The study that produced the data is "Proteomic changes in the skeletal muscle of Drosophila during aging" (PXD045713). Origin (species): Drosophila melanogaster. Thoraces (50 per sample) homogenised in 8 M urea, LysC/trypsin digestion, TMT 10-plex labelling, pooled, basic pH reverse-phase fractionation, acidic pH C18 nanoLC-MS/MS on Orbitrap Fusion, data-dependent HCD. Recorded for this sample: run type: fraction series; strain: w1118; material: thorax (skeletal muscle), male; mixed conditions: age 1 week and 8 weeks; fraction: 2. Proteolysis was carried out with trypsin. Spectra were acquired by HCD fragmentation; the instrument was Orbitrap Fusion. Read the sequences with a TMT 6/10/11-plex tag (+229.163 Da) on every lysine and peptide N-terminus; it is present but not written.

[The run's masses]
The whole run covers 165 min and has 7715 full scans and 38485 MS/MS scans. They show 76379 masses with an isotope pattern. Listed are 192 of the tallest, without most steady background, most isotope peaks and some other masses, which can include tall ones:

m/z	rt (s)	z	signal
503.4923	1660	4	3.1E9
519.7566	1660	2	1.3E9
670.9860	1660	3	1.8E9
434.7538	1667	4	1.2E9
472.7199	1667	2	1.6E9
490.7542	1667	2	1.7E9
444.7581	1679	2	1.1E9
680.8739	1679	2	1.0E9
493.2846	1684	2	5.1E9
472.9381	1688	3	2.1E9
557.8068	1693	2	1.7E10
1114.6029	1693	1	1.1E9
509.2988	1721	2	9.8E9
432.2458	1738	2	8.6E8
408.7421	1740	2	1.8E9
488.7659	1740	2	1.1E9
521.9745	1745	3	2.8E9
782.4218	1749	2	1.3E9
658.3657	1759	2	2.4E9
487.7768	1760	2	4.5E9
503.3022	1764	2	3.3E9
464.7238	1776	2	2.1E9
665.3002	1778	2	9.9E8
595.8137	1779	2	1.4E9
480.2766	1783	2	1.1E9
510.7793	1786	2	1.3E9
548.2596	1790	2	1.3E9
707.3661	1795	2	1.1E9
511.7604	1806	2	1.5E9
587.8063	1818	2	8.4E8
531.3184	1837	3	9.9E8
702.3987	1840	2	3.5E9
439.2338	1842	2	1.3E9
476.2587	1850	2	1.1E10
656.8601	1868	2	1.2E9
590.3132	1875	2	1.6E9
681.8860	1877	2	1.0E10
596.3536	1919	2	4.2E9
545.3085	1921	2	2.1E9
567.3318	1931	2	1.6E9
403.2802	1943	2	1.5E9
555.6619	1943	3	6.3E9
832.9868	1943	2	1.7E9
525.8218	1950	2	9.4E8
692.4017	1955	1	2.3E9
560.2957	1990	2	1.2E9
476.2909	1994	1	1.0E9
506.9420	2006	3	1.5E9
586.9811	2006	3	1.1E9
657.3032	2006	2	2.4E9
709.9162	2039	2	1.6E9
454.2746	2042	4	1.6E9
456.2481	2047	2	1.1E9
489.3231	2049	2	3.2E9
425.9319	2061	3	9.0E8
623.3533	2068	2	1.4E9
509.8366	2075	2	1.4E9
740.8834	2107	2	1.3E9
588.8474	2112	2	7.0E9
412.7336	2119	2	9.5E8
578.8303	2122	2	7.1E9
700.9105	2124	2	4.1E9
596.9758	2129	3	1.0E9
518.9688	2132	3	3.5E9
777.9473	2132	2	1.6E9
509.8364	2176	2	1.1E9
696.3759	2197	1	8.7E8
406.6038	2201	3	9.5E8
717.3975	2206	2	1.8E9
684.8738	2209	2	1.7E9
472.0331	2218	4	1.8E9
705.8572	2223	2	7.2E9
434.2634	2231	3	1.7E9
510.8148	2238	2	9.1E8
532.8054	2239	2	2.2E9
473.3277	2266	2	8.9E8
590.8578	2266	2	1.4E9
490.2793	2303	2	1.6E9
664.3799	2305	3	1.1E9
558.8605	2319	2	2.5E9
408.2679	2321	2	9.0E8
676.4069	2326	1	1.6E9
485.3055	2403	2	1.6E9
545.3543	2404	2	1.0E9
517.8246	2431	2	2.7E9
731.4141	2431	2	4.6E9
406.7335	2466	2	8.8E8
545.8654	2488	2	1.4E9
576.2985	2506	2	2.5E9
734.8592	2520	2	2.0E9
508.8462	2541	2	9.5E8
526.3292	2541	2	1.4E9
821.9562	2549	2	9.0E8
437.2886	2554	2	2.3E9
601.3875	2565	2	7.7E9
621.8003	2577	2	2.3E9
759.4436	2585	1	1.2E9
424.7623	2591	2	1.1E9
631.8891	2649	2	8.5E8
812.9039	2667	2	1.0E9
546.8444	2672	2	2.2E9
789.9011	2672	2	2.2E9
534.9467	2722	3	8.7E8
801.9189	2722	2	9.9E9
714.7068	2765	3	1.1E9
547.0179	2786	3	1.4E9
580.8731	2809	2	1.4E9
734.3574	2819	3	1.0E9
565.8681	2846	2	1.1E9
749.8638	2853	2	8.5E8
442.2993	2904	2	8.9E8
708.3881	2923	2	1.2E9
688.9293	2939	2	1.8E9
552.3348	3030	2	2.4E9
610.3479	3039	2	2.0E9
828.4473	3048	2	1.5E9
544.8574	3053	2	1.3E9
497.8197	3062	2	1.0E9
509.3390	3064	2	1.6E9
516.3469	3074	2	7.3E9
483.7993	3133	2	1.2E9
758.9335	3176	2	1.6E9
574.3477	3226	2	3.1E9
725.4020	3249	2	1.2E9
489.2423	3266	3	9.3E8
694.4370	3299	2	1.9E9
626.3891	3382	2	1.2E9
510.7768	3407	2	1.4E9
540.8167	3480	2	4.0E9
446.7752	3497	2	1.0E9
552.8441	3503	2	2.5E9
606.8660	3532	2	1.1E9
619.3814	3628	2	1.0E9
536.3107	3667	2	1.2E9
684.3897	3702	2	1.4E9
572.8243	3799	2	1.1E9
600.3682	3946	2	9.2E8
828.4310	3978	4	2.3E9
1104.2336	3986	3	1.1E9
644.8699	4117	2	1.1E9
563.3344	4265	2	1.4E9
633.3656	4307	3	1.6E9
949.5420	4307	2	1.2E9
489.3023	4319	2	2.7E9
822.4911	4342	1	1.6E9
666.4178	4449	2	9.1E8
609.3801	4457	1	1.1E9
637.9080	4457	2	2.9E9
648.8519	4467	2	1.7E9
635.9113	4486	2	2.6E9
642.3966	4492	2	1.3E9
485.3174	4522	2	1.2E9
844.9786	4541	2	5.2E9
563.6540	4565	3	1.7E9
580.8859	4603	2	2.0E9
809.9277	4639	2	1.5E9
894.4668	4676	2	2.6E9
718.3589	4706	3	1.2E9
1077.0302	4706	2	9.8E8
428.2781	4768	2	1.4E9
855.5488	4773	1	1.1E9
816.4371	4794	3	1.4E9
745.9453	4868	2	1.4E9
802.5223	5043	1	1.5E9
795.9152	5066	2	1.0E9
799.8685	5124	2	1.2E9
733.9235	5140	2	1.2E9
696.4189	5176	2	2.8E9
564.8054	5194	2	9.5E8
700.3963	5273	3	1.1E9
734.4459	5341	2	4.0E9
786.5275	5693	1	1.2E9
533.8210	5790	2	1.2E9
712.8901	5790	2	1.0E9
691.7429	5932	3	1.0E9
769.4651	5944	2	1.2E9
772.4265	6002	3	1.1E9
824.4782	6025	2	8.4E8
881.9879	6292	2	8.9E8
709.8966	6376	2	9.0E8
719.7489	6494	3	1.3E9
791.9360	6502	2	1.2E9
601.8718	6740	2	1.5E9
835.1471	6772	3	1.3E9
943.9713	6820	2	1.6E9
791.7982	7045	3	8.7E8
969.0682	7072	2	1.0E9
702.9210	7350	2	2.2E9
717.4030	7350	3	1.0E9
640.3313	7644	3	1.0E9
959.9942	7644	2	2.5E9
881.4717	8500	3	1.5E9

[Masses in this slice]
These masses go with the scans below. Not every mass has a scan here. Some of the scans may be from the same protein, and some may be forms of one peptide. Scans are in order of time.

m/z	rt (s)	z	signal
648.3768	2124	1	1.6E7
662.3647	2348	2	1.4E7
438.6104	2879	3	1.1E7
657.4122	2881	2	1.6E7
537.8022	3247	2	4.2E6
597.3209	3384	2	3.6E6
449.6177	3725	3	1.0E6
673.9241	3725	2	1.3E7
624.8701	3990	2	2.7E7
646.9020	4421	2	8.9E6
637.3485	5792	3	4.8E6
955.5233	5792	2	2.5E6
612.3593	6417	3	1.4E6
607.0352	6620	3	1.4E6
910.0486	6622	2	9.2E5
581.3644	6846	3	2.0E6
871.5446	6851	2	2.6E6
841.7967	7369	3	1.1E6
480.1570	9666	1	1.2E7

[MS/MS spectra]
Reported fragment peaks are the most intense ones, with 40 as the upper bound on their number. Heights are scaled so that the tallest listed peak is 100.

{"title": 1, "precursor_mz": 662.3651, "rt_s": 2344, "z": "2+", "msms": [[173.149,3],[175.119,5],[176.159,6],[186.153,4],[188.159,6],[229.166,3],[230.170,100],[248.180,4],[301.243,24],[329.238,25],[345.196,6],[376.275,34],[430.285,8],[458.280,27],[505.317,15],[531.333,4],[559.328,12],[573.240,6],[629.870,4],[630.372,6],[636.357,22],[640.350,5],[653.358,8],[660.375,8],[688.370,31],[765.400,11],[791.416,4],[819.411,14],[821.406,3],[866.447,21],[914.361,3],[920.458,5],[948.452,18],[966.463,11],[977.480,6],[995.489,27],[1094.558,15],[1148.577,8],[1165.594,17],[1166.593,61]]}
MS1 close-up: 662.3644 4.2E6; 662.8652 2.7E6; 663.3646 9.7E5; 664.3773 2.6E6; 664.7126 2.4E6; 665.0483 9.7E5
Rank 1: VETEMEK (confidence 99%)
From: IP07953p (CG13404, Q4V627)
Marked peaks: cleaved tag = 230.170 | a1 = 301.243 | b1 = 329.238 | y1 = 376.275 | a2 = 430.285 | b2 = 458.280 | y2 = 505.317 | a3 = 531.333 | b3 = 559.328 | y3 = 636.357 | precursor-18^2+ = 653.358 | a4 = 660.375 | b4 = 688.370 | y4 = 765.400 | a5 = 791.416 | b5 = 819.411 | y5 = 866.447 | a6 = 920.458 | b6 = 948.452 | y6-18 = 977.480 | y6 = 995.489

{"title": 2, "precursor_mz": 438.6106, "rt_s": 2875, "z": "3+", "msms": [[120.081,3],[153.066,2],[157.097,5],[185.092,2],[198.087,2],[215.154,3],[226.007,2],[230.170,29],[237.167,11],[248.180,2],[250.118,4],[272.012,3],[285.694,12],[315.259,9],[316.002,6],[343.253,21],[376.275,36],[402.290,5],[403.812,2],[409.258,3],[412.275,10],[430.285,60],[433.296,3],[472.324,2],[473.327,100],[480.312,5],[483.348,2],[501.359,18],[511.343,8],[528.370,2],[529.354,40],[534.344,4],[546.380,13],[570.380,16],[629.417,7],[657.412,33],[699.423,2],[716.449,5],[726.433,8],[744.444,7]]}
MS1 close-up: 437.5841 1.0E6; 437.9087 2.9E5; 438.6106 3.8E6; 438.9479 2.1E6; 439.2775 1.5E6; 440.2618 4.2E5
Rank 1: LSVQSPPK (confidence 99%)
From: SUMO-activating enzyme subunit (Uba2, Q7KJV6)
Marked peaks: int SP-28 = 157.097 | int SP = 185.092 | cleaved tag = 230.170 | y2^2+ = 237.167 | y3^2+ = 285.694 | a1 = 315.259 | b1 = 343.253 | y1 = 376.275 | a2 = 402.290 | b2-18 = 412.275 | b2 = 430.285 | y2 = 473.327 | a3 = 501.359 | b3-18 = 511.343 | b3 = 529.354 | y3 = 570.380 | a4 = 629.417 | b4 = 657.412 | a5 = 716.449 | b5-18 = 726.433 | b5 = 744.444

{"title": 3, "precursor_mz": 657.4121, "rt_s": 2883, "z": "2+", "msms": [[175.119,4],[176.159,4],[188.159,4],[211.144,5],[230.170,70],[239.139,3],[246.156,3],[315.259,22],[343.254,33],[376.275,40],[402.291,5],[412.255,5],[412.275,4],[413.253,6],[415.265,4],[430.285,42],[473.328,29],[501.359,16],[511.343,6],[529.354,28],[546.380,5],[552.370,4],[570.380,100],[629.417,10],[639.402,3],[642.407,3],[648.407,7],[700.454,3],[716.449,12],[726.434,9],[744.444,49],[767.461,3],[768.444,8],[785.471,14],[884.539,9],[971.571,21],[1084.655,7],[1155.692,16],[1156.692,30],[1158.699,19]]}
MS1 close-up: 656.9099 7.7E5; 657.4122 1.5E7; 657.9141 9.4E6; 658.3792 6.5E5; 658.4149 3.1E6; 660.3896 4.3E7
The same neutral mass as scan 2, in a different charge state and at about the same time. Recurring here: scan 2's b1, b2, b3, b5, y1, y2 and y3.
Rank 1: LSVQSPPK (confidence 99%)
From: SUMO-activating enzyme subunit (Uba2, Q7KJV6)
Marked peaks: cleaved tag = 230.170 | a1 = 315.259 | b1 = 343.254 | y1 = 376.275 | a2 = 402.291 | b2-18 = 412.275 | b2 = 430.285 | y2 = 473.328 | a3 = 501.359 | b3-18 = 511.343 | b3 = 529.354 | y3-18 = 552.370 | y3 = 570.380 | b4-18 = 639.402 | precursor-18^2+ = 648.407 | a5 = 716.449 | b5-18 = 726.434 | b5 = 744.444 | y5-18 = 767.461 | y5-17 = 768.444 | y5 = 785.471 | y6 = 884.539 | y7 = 971.571

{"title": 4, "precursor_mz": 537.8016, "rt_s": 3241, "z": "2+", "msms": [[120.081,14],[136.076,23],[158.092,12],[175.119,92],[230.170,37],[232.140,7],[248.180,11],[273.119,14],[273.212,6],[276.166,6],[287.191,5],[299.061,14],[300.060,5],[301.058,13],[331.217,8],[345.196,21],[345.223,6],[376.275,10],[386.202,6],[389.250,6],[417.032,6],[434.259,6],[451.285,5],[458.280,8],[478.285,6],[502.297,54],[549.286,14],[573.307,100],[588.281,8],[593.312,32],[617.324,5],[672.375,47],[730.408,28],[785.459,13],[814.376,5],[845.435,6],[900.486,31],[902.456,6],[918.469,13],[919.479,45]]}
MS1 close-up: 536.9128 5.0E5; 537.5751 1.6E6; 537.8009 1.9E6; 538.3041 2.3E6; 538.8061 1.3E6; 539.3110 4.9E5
Rank 1: DLDVLDR (confidence 95%)
From: IP12451p (Q29QU2)
Marked peaks: y1-17 = 158.092 | y1 = 175.119 | cleaved tag = 230.170 | y2-17 = 273.119 | b1 = 345.196 | y3-17 = 386.202 | b2 = 458.280 | y4 = 502.297 | b3 = 573.307 | y5 = 617.324 | b4 = 672.375 | y6 = 730.408 | b5 = 785.459 | b6 = 900.486

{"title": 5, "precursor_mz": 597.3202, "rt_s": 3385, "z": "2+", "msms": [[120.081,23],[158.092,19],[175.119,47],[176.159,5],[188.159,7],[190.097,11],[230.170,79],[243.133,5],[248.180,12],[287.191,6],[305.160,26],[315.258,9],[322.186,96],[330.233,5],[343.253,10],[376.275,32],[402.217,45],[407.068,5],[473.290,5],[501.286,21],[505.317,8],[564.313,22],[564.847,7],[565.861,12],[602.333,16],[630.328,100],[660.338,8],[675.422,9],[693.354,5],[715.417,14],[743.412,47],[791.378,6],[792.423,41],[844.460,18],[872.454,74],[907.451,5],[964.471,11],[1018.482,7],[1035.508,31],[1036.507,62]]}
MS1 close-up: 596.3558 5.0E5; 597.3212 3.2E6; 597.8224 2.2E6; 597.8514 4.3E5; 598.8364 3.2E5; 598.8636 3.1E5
Rank 1: GDVELEFR (confidence 99%)
From: Cubilin 2 (Cubn2, Q9VTP0)
Marked peaks: immonium F = 120.081 | y1-17 = 158.092 | y1 = 175.119 | cleaved tag = 230.170 | int EL = 243.133 | b1 = 287.191 | y2-17 = 305.160 | y2 = 322.186 | b2 = 402.217 | a3 = 473.290 | b3 = 501.286 | y4 = 564.313 | a4 = 602.333 | b4 = 630.328 | y5 = 693.354 | a5 = 715.417 | b5 = 743.412 | y6 = 792.423 | a6 = 844.460 | b6 = 872.454 | y7 = 907.451

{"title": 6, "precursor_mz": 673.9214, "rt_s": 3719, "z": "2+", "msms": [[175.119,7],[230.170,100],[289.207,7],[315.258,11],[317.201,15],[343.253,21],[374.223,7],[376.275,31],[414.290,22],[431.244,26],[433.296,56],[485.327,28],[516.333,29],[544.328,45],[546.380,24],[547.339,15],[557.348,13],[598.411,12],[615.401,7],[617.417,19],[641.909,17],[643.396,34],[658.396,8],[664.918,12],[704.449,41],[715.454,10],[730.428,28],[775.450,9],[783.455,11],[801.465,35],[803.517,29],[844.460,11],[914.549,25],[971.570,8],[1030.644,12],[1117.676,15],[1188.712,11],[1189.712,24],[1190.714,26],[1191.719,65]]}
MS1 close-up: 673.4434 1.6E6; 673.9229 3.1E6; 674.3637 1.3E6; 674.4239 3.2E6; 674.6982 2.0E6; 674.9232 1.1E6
Rank 1: SGGIVSAIGK (confidence 99%)
From: Large ribosomal subunit protein mL53 (Q95S87)
Marked peaks: cleaved tag = 230.170 | a1 = 289.207 | b1 = 317.201 | b2 = 374.223 | y1 = 376.275 | b3 = 431.244 | y2 = 433.296 | a4 = 516.333 | b4 = 544.328 | y3 = 546.380 | a5 = 615.401 | y4 = 617.417 | b5 = 643.396 | precursor-18^2+ = 664.918 | y5 = 704.449 | b6 = 730.428 | b7-18 = 783.455 | b7 = 801.465 | y6 = 803.517 | b8 = 914.549 | b9 = 971.570 | y9 = 1030.644

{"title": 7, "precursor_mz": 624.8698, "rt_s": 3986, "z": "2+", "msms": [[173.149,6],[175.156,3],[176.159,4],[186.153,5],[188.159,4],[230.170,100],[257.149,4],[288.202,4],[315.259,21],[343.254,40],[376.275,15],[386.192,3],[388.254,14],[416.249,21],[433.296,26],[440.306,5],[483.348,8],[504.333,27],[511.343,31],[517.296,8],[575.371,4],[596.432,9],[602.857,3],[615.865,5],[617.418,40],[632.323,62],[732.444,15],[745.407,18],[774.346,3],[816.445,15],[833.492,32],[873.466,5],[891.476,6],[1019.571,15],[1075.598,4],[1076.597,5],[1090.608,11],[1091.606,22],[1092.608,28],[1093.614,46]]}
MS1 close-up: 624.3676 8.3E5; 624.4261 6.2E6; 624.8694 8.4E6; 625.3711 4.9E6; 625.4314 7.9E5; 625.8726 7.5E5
Rank 1: WTDLAGK (confidence 99%)
From: RH08058p (CG7322, Q8SYA6)
Marked peaks: cleaved tag = 230.170 | y1 = 376.275 | a1 = 388.254 | b1 = 416.249 | y2 = 433.296 | y3 = 504.333 | b2 = 517.296 | precursor-18^2+ = 615.865 | y4 = 617.418 | b3 = 632.323 | y5 = 732.444 | b4 = 745.407 | b5 = 816.445 | y6 = 833.492 | b6 = 873.466

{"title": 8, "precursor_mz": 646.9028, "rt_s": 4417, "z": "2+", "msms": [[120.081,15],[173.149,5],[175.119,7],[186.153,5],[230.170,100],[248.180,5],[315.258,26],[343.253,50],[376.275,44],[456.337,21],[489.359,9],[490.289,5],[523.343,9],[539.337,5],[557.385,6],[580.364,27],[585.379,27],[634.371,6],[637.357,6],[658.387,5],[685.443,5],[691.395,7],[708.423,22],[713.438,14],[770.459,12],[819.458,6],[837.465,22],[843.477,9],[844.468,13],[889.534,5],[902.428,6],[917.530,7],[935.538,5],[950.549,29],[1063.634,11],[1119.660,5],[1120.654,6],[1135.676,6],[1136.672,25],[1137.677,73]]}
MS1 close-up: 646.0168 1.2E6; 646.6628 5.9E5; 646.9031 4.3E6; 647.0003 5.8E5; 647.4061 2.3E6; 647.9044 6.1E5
Rank 1: LLEQGFK (confidence 99%)
From: IP12451p (Q29QU2)
Marked peaks: immonium F = 120.081 | cleaved tag = 230.170 | a1 = 315.258 | b1 = 343.253 | y1 = 376.275 | b2 = 456.337 | y2 = 523.343 | a3 = 557.385 | y3 = 580.364 | b3 = 585.379 | a4 = 685.443 | y4-17 = 691.395 | y4 = 708.423 | b4 = 713.438 | b5 = 770.459 | y5-18 = 819.458 | y5 = 837.465 | a6 = 889.534 | b6 = 917.530 | y6 = 950.549

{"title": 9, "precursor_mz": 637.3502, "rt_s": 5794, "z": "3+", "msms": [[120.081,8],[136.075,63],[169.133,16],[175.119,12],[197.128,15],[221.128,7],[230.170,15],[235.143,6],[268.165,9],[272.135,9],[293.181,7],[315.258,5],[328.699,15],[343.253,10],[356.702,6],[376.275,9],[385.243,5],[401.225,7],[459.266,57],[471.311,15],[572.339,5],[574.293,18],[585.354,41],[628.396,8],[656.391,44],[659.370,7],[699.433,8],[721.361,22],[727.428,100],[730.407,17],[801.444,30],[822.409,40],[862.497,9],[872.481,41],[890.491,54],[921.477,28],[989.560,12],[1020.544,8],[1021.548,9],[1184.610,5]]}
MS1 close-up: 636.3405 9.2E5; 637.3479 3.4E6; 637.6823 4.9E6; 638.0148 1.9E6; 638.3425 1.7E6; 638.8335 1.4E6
Rank 1: IQNAAYVVTFDGLNR (confidence 99%)
From: Venom dipeptidyl peptidase 4 (ome, A2RVG6)
Marked peaks: immonium F = 120.081 | immonium Y = 136.075 | y1 = 175.119 | cleaved tag = 230.170 | y2-17 = 272.135 | a1 = 315.258 | b1 = 343.253 | y4 = 459.266 | b2 = 471.311 | y5 = 574.293 | b3 = 585.354 | a4 = 628.396 | b4 = 656.391 | a5 = 699.433 | y6 = 721.361 | b5 = 727.428 | y7 = 822.409 | a6 = 862.497 | b6-18 = 872.481 | b6 = 890.491 | y8 = 921.477 | b7 = 989.560 | y9 = 1020.544 | y9 isotope = 1021.548

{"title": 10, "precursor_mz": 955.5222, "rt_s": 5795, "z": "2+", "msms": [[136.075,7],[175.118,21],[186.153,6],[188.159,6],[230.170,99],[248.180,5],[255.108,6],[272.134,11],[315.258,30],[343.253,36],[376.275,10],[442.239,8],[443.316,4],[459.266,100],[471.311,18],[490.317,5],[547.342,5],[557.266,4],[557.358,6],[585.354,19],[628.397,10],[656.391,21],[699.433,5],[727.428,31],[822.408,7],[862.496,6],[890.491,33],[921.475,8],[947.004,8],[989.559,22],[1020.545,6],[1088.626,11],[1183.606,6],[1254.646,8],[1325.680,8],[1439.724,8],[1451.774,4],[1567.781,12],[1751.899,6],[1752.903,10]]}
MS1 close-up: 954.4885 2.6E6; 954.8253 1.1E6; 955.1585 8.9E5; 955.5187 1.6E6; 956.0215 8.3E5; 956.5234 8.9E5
Same neutral mass as scan 9, in a different charge state and at about the same time. The peaks in common include that scan's b5, b6, b7, y1, y4, y7, y8 and y9.
Rank 1: IQNAAYVVTFDGLNR (confidence 99%)
From: Venom dipeptidyl peptidase 4 (ome, A2RVG6)
Marked peaks: immonium Y = 136.075 | y1 = 175.118 | cleaved tag = 230.170 | y2-17 = 272.134 | a1 = 315.258 | b1 = 343.253 | y4-17 = 442.239 | a2 = 443.316 | y4 = 459.266 | b2 = 471.311 | y5-17 = 557.266 | a3 = 557.358 | b3 = 585.354 | a4 = 628.397 | b4 = 656.391 | a5 = 699.433 | b5 = 727.428 | y7 = 822.408 | a6 = 862.496 | b6 = 890.491 | y8 = 921.475 | precursor-17^2+ = 947.004 | b7 = 989.559 | y9 = 1020.545 | b8 = 1088.626 | y10 = 1183.606 | y11 = 1254.646 | y12 = 1325.680 | y13 = 1439.724 | b11 = 1451.774 | y14 = 1567.781

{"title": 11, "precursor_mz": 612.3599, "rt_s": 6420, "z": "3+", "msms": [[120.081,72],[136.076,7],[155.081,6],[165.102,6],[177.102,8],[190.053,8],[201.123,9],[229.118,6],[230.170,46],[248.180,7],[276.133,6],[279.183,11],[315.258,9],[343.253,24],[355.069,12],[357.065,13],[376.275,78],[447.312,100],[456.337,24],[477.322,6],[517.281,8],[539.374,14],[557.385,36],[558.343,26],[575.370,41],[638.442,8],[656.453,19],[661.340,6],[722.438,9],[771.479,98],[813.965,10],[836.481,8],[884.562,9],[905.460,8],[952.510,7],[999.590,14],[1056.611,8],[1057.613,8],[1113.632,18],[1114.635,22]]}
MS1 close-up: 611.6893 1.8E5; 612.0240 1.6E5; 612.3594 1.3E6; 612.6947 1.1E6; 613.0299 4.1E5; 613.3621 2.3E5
Rank 1: ILTVDIDGGFQAK (confidence 99%)
From: Venom dipeptidyl peptidase 4 (ome, A2RVG6)
Marked peaks: immonium F = 120.081 | int TV = 201.123 | int DI = 229.118 | cleaved tag = 230.170 | int FQ = 276.133 | a1 = 315.258 | b1 = 343.253 | y1 = 376.275 | y2 = 447.312 | b2 = 456.337 | b3-18 = 539.374 | b3 = 557.385 | y3-17 = 558.343 | y3 = 575.370 | b4-18 = 638.442 | b4 = 656.453 | y4 = 722.438 | b5 = 771.479 | y6 = 836.481 | b6 = 884.562 | b7 = 999.590 | b8 = 1056.611 | b8 isotope = 1057.613 | b9 = 1113.632 | b9 isotope = 1114.635

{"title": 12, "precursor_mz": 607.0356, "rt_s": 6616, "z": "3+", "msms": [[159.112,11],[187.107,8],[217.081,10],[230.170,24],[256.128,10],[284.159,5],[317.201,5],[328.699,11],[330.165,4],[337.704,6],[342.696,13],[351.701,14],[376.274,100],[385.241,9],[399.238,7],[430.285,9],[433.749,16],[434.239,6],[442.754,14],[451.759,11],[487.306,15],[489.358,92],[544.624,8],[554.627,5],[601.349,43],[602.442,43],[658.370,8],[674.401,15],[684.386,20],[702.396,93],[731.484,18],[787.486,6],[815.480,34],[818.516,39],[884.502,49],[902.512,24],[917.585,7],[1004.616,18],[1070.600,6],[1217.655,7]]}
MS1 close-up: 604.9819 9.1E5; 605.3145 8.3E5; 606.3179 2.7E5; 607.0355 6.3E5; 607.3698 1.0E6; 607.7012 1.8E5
Rank 1: SLGNTISVSELLK (confidence 99%)
From: Cysteine--tRNA ligase (CysRS-m, Q7K3P0)
Marked peaks: int SV-28 = 159.112 | int SV = 187.107 | int SE = 217.081 | cleaved tag = 230.170 | b1 = 317.201 | int SEL = 330.165 | y1 = 376.274 | b2 = 430.285 | b3 = 487.306 | y2 = 489.358 | b4 = 601.349 | y3 = 602.442 | a5 = 674.401 | b5-18 = 684.386 | b5 = 702.396 | y4 = 731.484 | a6 = 787.486 | b6 = 815.480 | y5 = 818.516 | b7-18 = 884.502 | b7 = 902.512 | y6 = 917.585 | y7 = 1004.616 | b9-18 = 1070.600 | b10 = 1217.655

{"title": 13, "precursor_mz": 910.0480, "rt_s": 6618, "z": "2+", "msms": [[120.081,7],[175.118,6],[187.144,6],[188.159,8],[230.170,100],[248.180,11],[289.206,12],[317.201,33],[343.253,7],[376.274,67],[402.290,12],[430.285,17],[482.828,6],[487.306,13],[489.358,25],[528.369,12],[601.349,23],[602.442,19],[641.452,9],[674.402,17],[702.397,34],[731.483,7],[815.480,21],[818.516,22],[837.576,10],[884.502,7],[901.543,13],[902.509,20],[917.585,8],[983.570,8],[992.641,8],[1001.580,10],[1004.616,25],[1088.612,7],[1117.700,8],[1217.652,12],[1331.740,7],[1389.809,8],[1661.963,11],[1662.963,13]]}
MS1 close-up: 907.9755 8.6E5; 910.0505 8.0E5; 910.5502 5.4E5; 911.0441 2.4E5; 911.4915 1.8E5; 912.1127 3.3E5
The same neutral mass as scan 12, in a different charge state and at about the same time. Shared peaks include scan 12's b10, y1, y2, y3, y4, y5, y6 and y7.
Rank 1: SLGNTISVSELLK (confidence 99%)
From: Cysteine--tRNA ligase (CysRS-m, Q7K3P0)
Marked peaks: cleaved tag = 230.170 | a1 = 289.206 | b1 = 317.201 | y1 = 376.274 | a2 = 402.290 | b2 = 430.285 | b3 = 487.306 | y2 = 489.358 | b4 = 601.349 | y3 = 602.442 | a5 = 674.402 | b5 = 702.397 | y4 = 731.483 | b6 = 815.480 | y5 = 818.516 | b7-18 = 884.502 | b7 = 902.509 | y6 = 917.585 | b8-18 = 983.570 | b8 = 1001.580 | y7 = 1004.616 | b9 = 1088.612 | y8 = 1117.700 | b10 = 1217.652 | y11 = 1389.809

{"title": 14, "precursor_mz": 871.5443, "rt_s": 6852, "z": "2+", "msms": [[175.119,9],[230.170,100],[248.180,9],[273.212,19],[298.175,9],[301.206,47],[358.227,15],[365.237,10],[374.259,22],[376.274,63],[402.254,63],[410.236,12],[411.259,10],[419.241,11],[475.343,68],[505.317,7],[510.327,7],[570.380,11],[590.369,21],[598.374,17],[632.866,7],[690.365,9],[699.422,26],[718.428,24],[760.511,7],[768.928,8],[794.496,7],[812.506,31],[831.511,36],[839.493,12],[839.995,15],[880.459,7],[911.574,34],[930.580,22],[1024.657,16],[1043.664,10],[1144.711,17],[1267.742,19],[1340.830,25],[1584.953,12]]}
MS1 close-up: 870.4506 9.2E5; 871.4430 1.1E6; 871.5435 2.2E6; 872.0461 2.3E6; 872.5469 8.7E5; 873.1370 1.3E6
Rank 1: ATPVTLVLQDVK (confidence 99%)
From: 116 kDa U5 small nuclear ribonucleoprotein component (Dmel\CG4849, Q9VAX8)
Marked peaks: cleaved tag = 230.170 | a1 = 273.212 | int TPV = 298.175 | b1 = 301.206 | a2 = 374.259 | y1 = 376.274 | b2 = 402.254 | int PVTL = 411.259 | y2 = 475.343 | int PVTLV = 510.327 | a4 = 570.380 | y3 = 590.369 | b4 = 598.374 | b5 = 699.422 | y4 = 718.428 | b6-18 = 794.496 | b6 = 812.506 | y5 = 831.511 | b7 = 911.574 | y6 = 930.580 | b8 = 1024.657 | y7 = 1043.664 | y8 = 1144.711 | b10 = 1267.742 | y10 = 1340.830

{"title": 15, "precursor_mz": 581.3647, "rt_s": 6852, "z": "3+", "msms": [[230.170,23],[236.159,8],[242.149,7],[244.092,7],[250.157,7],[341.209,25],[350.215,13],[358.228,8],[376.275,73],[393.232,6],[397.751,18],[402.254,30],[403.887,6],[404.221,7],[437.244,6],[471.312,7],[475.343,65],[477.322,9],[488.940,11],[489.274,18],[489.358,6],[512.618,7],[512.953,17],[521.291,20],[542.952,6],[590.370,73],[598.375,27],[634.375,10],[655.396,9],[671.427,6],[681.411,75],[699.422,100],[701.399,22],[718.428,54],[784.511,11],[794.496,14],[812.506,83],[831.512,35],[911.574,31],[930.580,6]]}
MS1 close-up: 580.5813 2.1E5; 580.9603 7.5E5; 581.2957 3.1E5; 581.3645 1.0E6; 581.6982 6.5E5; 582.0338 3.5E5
The same neutral mass as scan 14, at another charge and at about the same time. Shared peaks include scan 14's b6, b7, y1, y2, y3, y4, y5 and y6.
Rank 1: ATPVTLVLQDVK (confidence 99%)
From: 116 kDa U5 small nuclear ribonucleoprotein component (Dmel\CG4849, Q9VAX8)
Marked peaks: cleaved tag = 230.170 | int LQ = 242.149 | int QD = 244.092 | y1 = 376.275 | b2 = 402.254 | a3 = 471.312 | y2 = 475.343 | y3 = 590.370 | b4 = 598.375 | a5 = 671.427 | b5-18 = 681.411 | b5 = 699.422 | y4-17 = 701.399 | y4 = 718.428 | a6 = 784.511 | b6-18 = 794.496 | b6 = 812.506 | y5 = 831.512 | b7 = 911.574 | y6 = 930.580

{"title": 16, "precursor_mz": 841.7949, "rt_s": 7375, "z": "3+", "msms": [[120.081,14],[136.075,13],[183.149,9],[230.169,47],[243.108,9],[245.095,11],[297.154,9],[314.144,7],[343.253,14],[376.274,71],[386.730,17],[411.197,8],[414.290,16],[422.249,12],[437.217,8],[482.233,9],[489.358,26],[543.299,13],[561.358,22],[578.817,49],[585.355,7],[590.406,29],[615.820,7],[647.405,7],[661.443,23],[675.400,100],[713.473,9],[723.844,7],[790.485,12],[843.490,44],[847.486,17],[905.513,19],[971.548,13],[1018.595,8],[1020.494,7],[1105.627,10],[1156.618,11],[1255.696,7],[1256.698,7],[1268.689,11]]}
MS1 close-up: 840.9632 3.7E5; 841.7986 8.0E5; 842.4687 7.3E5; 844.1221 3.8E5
Rank 1: LAFNPAQNAVYSLDEATLK (confidence 99%)
From: Nucleolar protein 10 (l(2)34Fd, Q9V3P2)
Marked peaks: immonium F = 120.081 | immonium Y = 136.075 | cleaved tag = 230.169 | int QN = 243.108 | int PAQ = 297.154 | int AQN = 314.144 | b1 = 343.253 | y1 = 376.274 | int NPAQ = 411.197 | b2 = 414.290 | int PAQNA = 482.233 | y2 = 489.358 | b3 = 561.358 | y3 = 590.406 | a4 = 647.405 | y4 = 661.443 | b4 = 675.400 | y5 = 790.485 | b6 = 843.490 | y6 = 905.513 | b7 = 971.548 | y7 = 1018.595 | y8 = 1105.627 | b9 = 1156.618 | b10 = 1255.696 | b10 isotope = 1256.698 | y9 = 1268.689

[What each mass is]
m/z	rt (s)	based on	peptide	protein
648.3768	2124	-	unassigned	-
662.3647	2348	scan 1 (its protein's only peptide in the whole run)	VETEMEK	IP07953p (Q4V627) (rests on one peptide)
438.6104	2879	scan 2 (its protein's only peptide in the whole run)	LSVQSPPK	Uba2 (rests on one peptide)
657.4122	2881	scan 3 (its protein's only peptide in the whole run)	LSVQSPPK	Uba2 (rests on one peptide)
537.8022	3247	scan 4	DLDVLDR	IP12451p (Q29QU2)
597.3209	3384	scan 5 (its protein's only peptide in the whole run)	GDVELEFR	Cubn2 (rests on one peptide)
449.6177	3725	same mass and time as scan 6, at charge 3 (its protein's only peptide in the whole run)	SGGIVSAIGK	Large ribosomal subunit protein mL53 (Q95S87) (rests on one peptide)
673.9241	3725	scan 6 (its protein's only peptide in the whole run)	SGGIVSAIGK	Large ribosomal subunit protein mL53 (Q95S87) (rests on one peptide)
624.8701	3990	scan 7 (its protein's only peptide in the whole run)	WTDLAGK	RH08058p (Q8SYA6) (rests on one peptide)
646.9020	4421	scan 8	LLEQGFK	IP12451p (Q29QU2)
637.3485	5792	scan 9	IQNAAYVVTFDGLNR	ome
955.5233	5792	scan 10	IQNAAYVVTFDGLNR	ome
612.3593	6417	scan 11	ILTVDIDGGFQAK	ome
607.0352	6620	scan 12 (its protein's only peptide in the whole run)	SLGNTISVSELLK	CysRS-m (rests on one peptide)
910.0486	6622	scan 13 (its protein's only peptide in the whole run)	SLGNTISVSELLK	CysRS-m (rests on one peptide)
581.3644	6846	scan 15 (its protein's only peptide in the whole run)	ATPVTLVLQDVK	116 kDa U5 small nuclear ribonucleoprotein component (Q9VAX8) (rests on one peptide)
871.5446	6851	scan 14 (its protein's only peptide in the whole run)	ATPVTLVLQDVK	116 kDa U5 small nuclear ribonucleoprotein component (Q9VAX8) (rests on one peptide)
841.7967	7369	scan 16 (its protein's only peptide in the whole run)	LAFNPAQNAVYSLDEATLK	l(2)34Fd (rests on one peptide)
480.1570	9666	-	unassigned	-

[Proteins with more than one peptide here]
- Scans 4 and 8: 2 peptides of IP12451p (Q29QU2). These scans cover residues 51-57 and 103-109 of its 495 residues.
- Scans 9, 10 and 11: 2 peptides of Venom dipeptidyl peptidase 4 (ome, A2RVG6). These scans cover residues 582-596 and 780-792 of its 1040 residues.